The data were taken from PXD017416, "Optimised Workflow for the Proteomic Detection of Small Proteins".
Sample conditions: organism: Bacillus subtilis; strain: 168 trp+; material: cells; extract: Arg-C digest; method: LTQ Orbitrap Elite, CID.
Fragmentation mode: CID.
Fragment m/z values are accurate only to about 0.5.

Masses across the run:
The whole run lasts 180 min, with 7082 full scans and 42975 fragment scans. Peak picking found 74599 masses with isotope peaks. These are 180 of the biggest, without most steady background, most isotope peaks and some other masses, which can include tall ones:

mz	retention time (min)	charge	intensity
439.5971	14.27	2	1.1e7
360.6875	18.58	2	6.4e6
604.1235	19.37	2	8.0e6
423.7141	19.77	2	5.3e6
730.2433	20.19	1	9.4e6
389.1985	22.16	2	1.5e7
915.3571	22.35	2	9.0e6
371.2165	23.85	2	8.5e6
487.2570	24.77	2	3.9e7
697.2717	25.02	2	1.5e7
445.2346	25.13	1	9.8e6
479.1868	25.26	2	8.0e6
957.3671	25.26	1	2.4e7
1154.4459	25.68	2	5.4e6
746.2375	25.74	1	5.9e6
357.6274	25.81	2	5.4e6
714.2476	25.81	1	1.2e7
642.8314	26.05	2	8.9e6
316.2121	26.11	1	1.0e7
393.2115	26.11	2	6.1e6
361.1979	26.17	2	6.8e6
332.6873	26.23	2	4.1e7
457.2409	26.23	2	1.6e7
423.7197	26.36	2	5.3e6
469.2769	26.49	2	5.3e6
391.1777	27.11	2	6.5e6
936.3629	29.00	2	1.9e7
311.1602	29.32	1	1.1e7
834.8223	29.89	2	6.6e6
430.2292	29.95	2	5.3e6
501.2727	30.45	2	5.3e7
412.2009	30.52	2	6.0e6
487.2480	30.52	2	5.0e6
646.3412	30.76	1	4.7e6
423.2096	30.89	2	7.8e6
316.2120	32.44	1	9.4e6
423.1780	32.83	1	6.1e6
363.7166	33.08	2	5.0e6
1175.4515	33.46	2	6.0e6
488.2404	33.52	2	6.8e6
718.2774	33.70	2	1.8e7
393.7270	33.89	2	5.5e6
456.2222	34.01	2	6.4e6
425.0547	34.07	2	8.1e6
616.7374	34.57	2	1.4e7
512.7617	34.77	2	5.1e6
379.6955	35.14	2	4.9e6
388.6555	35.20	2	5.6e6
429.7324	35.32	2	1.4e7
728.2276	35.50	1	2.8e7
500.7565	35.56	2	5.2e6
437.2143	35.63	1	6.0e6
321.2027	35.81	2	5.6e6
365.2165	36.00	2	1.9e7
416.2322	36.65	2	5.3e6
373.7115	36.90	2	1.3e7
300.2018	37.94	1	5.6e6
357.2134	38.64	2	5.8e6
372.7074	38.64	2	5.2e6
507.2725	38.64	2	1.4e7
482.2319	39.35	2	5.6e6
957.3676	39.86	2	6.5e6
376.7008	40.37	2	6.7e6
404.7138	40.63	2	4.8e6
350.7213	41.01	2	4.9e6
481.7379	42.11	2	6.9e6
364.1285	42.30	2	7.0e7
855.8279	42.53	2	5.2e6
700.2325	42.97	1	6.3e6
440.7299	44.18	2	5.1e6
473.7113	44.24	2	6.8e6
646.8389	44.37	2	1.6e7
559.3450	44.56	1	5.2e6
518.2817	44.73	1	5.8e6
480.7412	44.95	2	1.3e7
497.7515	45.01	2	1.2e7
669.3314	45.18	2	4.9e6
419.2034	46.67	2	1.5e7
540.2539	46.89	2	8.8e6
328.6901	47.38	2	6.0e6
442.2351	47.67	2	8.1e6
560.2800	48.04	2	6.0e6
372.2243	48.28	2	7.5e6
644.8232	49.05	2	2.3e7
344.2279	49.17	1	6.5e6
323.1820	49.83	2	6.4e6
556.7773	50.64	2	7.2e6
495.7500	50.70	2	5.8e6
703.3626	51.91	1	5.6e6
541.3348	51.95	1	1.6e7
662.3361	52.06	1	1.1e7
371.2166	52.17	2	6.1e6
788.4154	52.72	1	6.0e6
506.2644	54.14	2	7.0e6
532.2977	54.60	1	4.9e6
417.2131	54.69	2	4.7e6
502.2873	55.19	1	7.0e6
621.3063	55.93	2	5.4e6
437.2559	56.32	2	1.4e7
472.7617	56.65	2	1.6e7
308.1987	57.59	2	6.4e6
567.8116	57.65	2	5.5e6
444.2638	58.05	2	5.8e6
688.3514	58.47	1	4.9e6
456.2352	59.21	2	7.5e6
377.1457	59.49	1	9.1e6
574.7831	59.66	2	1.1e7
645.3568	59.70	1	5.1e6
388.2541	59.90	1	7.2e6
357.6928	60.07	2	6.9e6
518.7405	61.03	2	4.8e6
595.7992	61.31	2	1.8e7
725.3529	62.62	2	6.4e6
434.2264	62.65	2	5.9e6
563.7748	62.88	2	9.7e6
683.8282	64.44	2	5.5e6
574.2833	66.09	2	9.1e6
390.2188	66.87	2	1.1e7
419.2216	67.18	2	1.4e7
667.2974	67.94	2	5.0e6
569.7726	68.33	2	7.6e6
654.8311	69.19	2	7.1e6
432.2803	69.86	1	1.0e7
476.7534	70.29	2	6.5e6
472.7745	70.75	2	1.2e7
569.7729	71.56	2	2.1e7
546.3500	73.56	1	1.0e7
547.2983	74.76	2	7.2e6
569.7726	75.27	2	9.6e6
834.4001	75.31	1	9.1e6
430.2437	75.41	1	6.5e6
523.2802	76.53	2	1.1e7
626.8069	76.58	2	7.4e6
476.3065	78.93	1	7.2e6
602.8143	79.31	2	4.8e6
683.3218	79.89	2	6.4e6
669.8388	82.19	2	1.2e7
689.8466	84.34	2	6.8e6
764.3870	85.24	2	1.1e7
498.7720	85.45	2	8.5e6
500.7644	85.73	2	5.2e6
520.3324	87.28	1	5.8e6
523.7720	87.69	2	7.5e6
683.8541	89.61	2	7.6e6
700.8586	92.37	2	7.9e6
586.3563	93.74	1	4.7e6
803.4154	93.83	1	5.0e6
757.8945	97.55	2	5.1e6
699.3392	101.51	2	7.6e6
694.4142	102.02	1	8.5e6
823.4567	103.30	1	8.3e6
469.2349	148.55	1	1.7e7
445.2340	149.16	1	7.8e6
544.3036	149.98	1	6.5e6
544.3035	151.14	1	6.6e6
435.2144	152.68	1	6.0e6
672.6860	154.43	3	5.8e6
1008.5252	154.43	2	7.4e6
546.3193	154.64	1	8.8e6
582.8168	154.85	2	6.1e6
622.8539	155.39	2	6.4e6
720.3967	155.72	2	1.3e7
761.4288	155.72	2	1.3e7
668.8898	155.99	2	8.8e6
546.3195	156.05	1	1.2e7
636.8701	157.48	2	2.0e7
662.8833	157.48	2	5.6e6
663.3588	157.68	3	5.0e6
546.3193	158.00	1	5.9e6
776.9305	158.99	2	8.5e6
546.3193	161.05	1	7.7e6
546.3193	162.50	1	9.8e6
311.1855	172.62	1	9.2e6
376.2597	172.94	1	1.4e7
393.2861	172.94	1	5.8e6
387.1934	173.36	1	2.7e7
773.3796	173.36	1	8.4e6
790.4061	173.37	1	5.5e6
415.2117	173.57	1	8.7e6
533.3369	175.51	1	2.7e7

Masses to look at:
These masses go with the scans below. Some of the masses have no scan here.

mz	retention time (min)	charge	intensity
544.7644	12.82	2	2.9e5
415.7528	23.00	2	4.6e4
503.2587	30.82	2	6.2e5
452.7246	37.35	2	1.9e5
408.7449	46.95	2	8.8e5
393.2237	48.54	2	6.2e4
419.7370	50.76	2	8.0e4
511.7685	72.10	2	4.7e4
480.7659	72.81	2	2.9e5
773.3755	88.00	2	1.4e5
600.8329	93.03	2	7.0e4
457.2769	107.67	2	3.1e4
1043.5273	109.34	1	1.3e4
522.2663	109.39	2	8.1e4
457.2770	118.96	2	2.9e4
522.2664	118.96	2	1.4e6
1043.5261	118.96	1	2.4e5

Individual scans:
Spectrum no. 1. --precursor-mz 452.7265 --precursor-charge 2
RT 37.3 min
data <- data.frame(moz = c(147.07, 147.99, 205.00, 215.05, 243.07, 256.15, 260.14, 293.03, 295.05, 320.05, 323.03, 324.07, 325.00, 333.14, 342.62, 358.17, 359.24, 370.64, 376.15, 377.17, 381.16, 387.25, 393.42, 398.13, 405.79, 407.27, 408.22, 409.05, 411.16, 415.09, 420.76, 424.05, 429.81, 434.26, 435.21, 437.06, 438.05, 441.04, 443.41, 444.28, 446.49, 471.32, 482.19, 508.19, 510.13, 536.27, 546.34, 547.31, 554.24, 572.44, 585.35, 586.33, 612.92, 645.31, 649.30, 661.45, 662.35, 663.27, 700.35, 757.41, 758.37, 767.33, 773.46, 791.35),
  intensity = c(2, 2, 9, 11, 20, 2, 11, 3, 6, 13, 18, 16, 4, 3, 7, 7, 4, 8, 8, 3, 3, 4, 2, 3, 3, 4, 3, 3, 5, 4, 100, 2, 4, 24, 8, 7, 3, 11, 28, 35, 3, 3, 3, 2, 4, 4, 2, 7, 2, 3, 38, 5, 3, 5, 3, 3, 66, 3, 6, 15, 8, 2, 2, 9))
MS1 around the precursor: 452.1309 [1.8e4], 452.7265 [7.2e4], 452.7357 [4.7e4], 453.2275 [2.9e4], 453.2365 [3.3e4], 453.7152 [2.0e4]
Matches:
1. M[Oxidation]GDPEVLK: 99%
Annotation: y1 (147.07) | b2 (205.00) | y2-NH3 (243.07) | y2 (260.14) | b3 (320.05) | y3 (359.24) | y5 (585.35) | y5 isotope (586.33) | b6 (645.31) | y6 (700.35) | y7 (757.41)

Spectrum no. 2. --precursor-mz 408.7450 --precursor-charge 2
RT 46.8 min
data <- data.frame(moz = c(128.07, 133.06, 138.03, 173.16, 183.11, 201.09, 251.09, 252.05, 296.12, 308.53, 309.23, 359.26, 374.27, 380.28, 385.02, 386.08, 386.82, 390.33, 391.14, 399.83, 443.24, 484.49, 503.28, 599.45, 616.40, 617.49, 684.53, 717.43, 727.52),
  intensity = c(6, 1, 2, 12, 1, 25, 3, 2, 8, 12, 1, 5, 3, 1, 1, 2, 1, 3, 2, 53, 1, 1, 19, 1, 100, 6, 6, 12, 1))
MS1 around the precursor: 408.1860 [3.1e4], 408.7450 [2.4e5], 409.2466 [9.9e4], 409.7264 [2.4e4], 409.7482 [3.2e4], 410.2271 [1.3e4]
Matches:
1. VTIEKIN: 99%
Annotation: y1 (133.06) | a2 (173.16) | b2-H2O (183.11) | b2 (201.09) | b3-H2O (296.12) | y5^2+ (308.53) | y6^2+ (359.26) | y3 (374.27) | prec-H2O^2+ (399.83) | b4 (443.24) | y4 (503.28) | y5 (616.40) | y5 isotope (617.49) | b6 (684.53) | y6 (717.43)

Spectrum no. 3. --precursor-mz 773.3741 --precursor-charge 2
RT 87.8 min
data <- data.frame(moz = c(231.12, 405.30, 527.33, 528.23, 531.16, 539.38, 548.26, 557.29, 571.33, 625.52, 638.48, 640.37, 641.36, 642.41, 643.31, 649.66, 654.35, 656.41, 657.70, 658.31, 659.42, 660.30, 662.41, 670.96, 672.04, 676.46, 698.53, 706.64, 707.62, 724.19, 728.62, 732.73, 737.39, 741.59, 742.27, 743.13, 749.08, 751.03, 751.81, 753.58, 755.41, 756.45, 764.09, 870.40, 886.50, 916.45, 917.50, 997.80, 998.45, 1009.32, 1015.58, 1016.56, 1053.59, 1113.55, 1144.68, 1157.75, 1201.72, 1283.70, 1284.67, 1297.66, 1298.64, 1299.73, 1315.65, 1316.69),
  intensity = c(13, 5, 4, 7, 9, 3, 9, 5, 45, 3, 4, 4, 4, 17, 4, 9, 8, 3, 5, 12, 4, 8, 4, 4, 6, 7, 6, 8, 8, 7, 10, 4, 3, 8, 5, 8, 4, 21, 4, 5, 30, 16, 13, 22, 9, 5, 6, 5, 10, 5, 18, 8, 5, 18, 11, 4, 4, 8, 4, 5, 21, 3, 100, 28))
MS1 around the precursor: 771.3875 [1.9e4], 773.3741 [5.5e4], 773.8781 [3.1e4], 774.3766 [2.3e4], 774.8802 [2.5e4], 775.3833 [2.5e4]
Matches:
1. VYGIDKPLEEGNPD: 99%
Annotation: y2 (231.12) | a4 (405.30) | y5 (531.16) | b5 (548.26) | y10^2+ (557.29) | y12^2+ (642.41) | b6-H2O or b12^2+ (658.31) | y6 (660.30) | b6 (676.46) | b7-H2O (755.41) | y8 (870.40) | b8 (886.50) | y9 (998.45) | b9 (1015.58) | b9 isotope (1016.56) | y10 (1113.55) | b10 (1144.68) | b11 (1201.72) | y12 (1283.70) | y12 isotope (1284.67) | b12-H2O (1297.66) | b12-NH3 (1298.64) | b12-NH3 isotope (1299.73) | b12 (1315.65) | b12 isotope (1316.69)

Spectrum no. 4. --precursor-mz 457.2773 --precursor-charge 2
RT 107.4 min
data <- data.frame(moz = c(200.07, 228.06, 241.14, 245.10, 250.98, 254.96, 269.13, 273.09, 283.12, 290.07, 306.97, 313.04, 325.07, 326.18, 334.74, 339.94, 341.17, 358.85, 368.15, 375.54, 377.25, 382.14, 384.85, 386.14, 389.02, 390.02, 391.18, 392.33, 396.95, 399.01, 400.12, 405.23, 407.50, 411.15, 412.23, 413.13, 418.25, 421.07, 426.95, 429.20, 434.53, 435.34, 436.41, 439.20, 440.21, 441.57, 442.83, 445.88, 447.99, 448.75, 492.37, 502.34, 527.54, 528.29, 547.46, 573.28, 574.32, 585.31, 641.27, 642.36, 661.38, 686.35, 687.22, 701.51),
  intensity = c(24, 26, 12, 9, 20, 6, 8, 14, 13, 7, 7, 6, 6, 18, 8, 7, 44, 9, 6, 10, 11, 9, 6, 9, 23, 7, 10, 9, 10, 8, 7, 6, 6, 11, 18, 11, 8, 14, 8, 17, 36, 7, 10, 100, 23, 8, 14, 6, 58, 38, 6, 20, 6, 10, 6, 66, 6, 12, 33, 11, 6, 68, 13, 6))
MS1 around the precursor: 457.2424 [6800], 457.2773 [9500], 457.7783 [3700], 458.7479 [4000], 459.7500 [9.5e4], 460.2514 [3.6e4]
Matches:
1. NLIALVDR: 99%
Annotation: a2 (200.07) | b2 (228.06) | y2-NH3 (273.09) | y2 (290.07) | b3 (341.17) | y3 (389.02) | y3 isotope (390.02) | b4 (412.23) | prec-H2O^2+ (447.99) | y4 (502.34) | y5 (573.28) | y5 isotope (574.32) | y6 (686.35) | y6 isotope (687.22)

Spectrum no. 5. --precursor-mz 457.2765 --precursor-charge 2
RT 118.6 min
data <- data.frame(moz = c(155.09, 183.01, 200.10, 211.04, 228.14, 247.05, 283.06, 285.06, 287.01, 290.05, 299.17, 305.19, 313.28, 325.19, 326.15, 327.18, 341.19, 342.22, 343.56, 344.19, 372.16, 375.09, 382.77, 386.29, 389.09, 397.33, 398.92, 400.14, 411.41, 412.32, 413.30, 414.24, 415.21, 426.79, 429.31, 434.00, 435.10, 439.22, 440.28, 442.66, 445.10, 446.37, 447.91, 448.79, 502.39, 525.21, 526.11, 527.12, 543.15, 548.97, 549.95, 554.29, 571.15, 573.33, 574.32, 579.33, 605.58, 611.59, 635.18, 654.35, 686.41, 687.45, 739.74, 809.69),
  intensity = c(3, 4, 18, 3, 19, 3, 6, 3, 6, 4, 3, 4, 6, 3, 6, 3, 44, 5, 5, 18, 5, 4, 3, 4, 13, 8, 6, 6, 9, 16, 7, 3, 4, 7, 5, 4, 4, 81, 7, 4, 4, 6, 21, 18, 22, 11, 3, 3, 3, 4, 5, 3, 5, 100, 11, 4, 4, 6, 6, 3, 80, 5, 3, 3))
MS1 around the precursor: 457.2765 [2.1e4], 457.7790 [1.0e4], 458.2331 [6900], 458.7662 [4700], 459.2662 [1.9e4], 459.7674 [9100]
The same precursor as scan 4, but 11 min later. The peaks in common include scan 4's b2, b3, b4, y2, y3, y4, y5 and y6.
Matches:
1. NLIALVDR: 99%
Annotation: a2 (200.10) | b2-NH3 (211.04) | b2 (228.14) | y2 (290.05) | a3 (313.28) | b3 (341.19) | y6^2+ (344.19) | y3-NH3 (372.16) | y3 (389.09) | b4 (412.32) | y4 (502.39) | b5 (525.21) | b5 isotope (526.11) | y5 (573.33) | y5 isotope (574.32) | y6 (686.41) | y6 isotope (687.45)

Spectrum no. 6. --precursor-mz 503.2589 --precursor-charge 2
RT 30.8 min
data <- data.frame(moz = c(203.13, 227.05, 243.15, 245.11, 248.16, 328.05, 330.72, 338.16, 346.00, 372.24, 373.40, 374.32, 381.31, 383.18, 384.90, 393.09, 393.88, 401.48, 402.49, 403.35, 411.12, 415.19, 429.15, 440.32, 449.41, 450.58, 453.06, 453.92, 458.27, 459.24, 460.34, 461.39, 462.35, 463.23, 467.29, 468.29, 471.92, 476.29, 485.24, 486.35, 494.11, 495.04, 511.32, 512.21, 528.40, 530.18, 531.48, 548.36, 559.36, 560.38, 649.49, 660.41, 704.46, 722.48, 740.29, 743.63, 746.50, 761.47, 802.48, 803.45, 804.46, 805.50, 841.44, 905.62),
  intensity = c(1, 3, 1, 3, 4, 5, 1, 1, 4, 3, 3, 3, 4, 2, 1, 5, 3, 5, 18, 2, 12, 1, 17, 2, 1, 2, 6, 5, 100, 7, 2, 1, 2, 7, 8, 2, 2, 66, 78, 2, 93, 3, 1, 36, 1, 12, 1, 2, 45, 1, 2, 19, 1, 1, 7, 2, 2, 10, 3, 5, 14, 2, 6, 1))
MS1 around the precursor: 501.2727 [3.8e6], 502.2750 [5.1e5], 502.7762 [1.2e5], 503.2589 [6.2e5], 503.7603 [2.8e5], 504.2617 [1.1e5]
Matches:
1. EDTTTPITK: 99%
Annotation: b2-H2O (227.05) | b2 (245.11) | y2 (248.16) | b3-H2O (328.05) | b3 (346.00) | y7^2+ (381.31) | b4-H2O (429.15) | y4 (458.27) | y4 isotope (459.24) | prec-H2O^2+ (494.11) | b5-H2O (530.18) | y5 (559.36) | y5 isotope (560.38) | y6 (660.41) | b7-H2O (740.29) | y7 (761.47) | b8-H2O (841.44)

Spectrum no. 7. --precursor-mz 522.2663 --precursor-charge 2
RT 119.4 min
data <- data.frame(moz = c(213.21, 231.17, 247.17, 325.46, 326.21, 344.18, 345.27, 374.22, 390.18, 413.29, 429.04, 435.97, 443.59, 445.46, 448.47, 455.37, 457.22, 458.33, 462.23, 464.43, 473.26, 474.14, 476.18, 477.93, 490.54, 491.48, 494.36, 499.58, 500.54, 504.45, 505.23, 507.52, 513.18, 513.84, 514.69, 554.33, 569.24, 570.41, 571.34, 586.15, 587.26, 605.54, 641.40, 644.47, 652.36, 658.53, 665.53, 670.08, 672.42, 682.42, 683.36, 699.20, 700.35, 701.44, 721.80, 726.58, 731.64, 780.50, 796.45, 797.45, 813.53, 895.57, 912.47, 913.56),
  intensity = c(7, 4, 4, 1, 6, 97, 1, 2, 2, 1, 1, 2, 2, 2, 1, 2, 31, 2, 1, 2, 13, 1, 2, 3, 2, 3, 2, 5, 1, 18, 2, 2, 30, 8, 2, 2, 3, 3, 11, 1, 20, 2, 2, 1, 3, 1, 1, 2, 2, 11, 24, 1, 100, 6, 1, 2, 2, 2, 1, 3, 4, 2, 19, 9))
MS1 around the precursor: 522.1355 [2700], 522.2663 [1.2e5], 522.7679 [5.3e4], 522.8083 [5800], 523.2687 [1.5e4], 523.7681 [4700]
Matches:
1. TEIENLPDL: 99%
Annotation: b2-H2O (213.21) | b2 (231.17) | y2 (247.17) | y3 or b3 (344.18) | y4 (457.22) | y4 isotope (458.33) | b4 (473.26) | b4 isotope (474.14) | prec-H2O^2+ (513.18) | y5-NH3 (554.33) | b5-H2O (569.24) | y5 (571.34) | b5 (587.26) | a6 (672.42) | b6-H2O or y6-H2O (682.42) | b6-NH3 or y6-NH3 (683.36) | y6 (700.35) | y6 isotope (701.44) | b7-NH3 (780.50) | b7 (797.45) | y7 (813.53) | b8-NH3 (895.57) | b8 (912.47) | b8 isotope (913.56)

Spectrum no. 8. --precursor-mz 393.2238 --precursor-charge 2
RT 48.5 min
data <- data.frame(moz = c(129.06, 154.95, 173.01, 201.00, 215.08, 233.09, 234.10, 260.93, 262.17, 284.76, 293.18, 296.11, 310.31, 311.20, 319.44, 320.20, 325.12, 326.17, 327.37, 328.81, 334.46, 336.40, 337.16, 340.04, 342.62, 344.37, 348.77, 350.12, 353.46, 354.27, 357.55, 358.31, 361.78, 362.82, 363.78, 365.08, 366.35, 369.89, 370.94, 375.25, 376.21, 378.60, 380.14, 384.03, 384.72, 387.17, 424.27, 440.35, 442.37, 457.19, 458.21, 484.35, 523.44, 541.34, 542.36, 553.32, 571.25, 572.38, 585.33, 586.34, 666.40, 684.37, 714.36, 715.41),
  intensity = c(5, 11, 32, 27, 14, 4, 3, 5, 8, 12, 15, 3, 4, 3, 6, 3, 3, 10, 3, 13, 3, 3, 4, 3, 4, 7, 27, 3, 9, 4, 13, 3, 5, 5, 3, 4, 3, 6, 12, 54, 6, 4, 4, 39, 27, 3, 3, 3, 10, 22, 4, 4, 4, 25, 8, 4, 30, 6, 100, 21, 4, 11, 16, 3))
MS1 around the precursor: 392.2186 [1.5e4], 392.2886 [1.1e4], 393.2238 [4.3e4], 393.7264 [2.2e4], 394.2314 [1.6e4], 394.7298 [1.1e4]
Matches:
1. AEIKVPE: 90%
Annotation: a2 (173.01) | b2 (201.00) | y5^2+ (293.18) | b3-H2O (296.11) | y3-H2O (326.17) | prec-H2O^2+ (384.03) | b4-H2O (424.27) | b4 (442.37) | b5 (541.34) | b5 isotope (542.36) | y5 (585.33) | y5 isotope (586.34) | y6 (714.36) | y6 isotope (715.41)

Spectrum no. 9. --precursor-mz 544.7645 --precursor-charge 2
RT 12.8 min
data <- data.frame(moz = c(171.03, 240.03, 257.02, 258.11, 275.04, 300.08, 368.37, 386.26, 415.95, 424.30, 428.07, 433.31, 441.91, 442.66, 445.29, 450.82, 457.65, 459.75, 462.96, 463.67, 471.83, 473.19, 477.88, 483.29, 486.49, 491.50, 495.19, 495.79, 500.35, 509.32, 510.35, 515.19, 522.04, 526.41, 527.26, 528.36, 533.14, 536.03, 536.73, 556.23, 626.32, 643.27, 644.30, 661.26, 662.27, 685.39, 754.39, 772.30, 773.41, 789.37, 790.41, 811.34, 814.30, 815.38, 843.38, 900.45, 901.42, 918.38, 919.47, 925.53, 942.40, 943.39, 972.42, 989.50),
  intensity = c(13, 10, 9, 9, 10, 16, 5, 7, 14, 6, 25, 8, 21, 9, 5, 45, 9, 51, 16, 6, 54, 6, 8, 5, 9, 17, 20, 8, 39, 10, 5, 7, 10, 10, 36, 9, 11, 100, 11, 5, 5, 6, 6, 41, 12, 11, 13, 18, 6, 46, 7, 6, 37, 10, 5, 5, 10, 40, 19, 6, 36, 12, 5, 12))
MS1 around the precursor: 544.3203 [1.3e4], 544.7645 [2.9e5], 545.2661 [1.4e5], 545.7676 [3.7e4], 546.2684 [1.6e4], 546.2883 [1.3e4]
Matches:
1. VAEQKEEQGA: 99%
Annotation: b2 (171.03) | y3-H2O (257.02) | y3 (275.04) | b3 (300.08) | b4 (428.07) | y8-H2O^2+ (450.82) | y8^2+ (459.75) | b8^2+ (471.83) | y9^2+ (495.19) | b9^2+ (500.35) | y5-H2O (515.19) | y5 (533.14) | prec-H2O^2+ (536.03) | b5 (556.23) | y6-H2O (643.27) | y6 (661.26) | y6 isotope (662.27) | b6 (685.39) | y7-NH3 (772.30) | y7-NH3 isotope (773.41) | y7 (789.37) | y7 isotope (790.41) | b7 (814.30) | b7 isotope (815.38) | y8-H2O (900.45) | y8 (918.38) | y8 isotope (919.47) | b8 (942.40) | b8 isotope (943.39) | y9-NH3 (972.42) | y9 (989.50)

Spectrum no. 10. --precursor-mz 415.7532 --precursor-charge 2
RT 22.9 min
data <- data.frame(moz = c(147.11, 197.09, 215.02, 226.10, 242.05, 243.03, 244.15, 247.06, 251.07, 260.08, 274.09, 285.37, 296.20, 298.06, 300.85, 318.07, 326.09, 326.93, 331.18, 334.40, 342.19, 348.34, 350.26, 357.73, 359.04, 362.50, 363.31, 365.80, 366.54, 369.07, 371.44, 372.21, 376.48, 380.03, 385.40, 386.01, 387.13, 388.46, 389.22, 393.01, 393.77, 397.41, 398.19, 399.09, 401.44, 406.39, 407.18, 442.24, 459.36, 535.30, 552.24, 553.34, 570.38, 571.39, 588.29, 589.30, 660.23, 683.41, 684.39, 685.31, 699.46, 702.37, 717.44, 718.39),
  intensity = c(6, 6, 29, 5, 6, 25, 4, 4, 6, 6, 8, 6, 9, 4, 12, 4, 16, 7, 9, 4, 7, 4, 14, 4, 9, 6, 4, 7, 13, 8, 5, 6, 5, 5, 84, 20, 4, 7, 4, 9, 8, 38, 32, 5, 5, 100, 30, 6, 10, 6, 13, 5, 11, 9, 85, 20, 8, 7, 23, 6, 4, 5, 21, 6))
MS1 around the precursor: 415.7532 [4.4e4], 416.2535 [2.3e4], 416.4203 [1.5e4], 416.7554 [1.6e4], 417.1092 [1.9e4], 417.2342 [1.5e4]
Matches:
1. ELTNLIK: 85%
2. none of these: 15%
Annotation: y1 (147.11) | a2 (215.02) | b2 (243.03) | y2 (260.08) | b3-H2O (326.09) | prec-H2O^2+ (406.39) | y5-H2O (570.38) | y5 (588.29) | y5 isotope (589.30) | y6-H2O (683.41) | b6 (684.39) | b6 isotope (685.31)

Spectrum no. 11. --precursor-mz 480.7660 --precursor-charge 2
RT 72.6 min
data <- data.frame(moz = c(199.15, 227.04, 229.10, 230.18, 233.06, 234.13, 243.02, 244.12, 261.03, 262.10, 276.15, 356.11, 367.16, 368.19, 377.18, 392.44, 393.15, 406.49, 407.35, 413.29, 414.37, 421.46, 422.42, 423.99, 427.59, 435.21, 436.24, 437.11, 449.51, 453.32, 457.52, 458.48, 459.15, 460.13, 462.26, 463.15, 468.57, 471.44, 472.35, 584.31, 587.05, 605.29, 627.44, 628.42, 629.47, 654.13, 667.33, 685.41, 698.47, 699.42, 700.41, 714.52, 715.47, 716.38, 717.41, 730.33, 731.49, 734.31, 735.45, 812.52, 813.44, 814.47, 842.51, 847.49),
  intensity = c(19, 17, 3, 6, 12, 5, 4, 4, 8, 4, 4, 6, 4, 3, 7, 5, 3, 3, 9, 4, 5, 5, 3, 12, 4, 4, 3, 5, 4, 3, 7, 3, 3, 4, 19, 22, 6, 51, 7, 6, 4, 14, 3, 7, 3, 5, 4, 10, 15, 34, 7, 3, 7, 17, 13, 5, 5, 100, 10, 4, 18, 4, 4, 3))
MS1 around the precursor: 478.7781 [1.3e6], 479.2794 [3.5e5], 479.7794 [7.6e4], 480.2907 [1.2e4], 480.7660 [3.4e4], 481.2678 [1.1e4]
Matches:
1. LLELETDK: 95%
Annotation: a2 (199.15) | b2 (227.04) | b3 (356.11) | prec-H2O^2+ (471.44) | y5 (605.29) | b6 (699.42) | b6 isotope (700.41) | y6-H2O (716.38) | y6 (734.31) | y6 isotope (735.45) | y7 (847.49)

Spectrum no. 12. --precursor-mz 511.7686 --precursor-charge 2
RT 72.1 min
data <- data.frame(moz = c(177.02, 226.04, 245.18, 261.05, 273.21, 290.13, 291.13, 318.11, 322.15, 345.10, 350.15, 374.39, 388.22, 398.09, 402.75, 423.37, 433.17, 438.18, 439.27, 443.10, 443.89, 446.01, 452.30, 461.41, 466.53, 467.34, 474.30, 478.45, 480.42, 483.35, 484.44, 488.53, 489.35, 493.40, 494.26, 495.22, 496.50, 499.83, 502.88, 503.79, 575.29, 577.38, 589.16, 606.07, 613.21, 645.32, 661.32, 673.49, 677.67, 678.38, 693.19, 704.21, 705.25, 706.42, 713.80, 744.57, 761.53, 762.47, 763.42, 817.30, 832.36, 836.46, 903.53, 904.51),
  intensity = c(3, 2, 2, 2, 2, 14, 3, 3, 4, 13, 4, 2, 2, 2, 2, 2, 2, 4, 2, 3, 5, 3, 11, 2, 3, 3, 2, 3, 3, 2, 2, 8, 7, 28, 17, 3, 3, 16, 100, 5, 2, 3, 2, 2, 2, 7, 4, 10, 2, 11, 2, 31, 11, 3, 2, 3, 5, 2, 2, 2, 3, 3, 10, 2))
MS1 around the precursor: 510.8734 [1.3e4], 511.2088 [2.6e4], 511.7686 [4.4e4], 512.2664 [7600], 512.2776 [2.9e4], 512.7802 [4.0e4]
Matches:
1. WYKVTPGAT: 99%
Annotation: a2 (322.15) | y4 (345.10) | b2 (350.15) | b8^2+ (452.30) | b3 (478.45) | prec-H2O^2+ (502.88) | b4 (577.38) | b5-NH3 (661.32) | y7 (673.49) | b5 (678.38) | b7 (832.36) | y8 (836.46) | b8 (903.53) | b8 isotope (904.51)

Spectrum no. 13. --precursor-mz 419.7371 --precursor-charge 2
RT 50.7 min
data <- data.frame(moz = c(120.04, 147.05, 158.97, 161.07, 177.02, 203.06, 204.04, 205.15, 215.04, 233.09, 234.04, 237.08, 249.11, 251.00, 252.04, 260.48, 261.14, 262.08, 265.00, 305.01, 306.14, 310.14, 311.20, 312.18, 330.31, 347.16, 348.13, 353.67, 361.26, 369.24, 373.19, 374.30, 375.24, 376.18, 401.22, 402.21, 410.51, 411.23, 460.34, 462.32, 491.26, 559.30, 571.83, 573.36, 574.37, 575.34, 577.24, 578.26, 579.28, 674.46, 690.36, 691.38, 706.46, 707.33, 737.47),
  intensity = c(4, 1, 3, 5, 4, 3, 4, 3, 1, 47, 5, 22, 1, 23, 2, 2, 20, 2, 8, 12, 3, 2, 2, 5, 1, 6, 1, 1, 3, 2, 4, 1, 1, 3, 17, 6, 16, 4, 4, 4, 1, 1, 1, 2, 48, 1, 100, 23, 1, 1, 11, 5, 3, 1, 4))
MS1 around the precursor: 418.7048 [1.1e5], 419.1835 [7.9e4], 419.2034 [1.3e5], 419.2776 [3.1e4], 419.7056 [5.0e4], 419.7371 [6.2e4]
Matches:
1. TYNVTLK: 99%
Annotation: a2 (237.08) | b2 (265.00) | y6^2+ (369.24) | prec-H2O^2+ (410.51) | y5 (574.37) | y5 isotope (575.34) | y6 (737.47)

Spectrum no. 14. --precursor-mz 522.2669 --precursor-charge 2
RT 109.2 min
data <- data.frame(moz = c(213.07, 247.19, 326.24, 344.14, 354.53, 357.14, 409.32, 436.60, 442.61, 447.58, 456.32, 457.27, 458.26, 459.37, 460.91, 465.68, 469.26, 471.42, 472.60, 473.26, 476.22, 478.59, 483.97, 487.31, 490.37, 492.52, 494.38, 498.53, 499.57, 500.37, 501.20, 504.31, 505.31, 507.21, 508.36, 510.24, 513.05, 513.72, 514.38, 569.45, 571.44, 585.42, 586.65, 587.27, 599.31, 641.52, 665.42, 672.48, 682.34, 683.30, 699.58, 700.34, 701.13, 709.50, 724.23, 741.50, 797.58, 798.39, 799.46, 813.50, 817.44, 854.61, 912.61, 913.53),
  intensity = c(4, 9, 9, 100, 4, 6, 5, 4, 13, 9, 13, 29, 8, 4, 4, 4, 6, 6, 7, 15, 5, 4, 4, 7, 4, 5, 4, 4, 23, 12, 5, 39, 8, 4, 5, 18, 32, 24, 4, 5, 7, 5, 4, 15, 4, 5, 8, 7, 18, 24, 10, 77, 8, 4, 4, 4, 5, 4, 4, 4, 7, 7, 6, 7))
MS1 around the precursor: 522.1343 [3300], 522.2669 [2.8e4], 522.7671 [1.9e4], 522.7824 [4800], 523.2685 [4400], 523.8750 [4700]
Same precursor as scan 7, but 10 min earlier. The peaks in common include scan 7's b4, b5, y2, y4, y6 and y7.
Matches:
1. TEIENLPDL: 99%
Annotation: b2-H2O (213.07) | y2 (247.19) | b3-H2O or y3-H2O (326.24) | y3 or b3 (344.14) | y4 (457.27) | y4 isotope (458.26) | b4 (473.26) | prec-H2O^2+ (513.05) | b5 (587.27) | b6-H2O or y6-H2O (682.34) | b6-NH3 or y6-NH3 (683.30) | y6 (700.34) | y7 (813.50)

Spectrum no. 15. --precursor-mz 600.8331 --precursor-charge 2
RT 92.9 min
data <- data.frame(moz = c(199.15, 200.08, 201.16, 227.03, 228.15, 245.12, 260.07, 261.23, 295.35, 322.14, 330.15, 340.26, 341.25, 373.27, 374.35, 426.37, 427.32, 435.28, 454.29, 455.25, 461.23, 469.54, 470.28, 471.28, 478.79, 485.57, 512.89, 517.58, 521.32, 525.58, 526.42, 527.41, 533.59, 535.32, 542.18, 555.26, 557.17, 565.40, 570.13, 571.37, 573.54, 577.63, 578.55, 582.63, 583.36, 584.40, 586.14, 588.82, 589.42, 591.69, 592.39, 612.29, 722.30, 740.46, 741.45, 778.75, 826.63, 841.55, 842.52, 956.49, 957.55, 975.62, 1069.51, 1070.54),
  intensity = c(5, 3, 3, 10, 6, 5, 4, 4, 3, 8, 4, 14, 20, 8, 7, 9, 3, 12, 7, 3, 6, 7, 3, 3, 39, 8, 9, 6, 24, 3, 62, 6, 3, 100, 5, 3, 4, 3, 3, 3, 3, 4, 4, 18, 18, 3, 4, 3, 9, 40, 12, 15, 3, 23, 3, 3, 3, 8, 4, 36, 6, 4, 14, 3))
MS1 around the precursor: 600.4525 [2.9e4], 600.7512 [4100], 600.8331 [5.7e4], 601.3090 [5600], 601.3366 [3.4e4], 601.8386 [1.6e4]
Matches:
1. IRNEVQTDLI: 99%
Annotation: y2-H2O (227.03) | y2 (245.12) | y4 (461.23) | b8^2+ (478.79) | b9-H2O^2+ (526.42) | b9^2+ or y9-H2O^2+ (535.32) | y5 (589.42) | prec-H2O^2+ (591.69) | b5 (612.29) | b6-H2O (722.30) | b6 (740.46) | b6 isotope (741.45) | b7 (841.55) | b7 isotope (842.52) | b8 (956.49) | b8 isotope (957.55) | b9 (1069.51)

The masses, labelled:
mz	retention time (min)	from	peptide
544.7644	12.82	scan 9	VAEQKEEQGA
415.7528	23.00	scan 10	ELTNLIK
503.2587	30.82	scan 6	EDTTTPITK
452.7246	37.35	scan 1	M[Oxidation]GDPEVLK
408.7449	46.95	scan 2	VTIEKIN
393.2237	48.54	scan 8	AEIKVPE
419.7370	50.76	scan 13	TYNVTLK
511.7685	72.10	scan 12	WYKVTPGAT
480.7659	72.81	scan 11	LLELETDK
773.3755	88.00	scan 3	VYGIDKPLEEGNPD
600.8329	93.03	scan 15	IRNEVQTDLI
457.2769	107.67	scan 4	NLIALVDR
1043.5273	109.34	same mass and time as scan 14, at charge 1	TEIENLPDL
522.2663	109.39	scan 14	TEIENLPDL
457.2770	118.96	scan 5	NLIALVDR
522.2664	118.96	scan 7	TEIENLPDL
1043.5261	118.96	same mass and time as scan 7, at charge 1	TEIENLPDL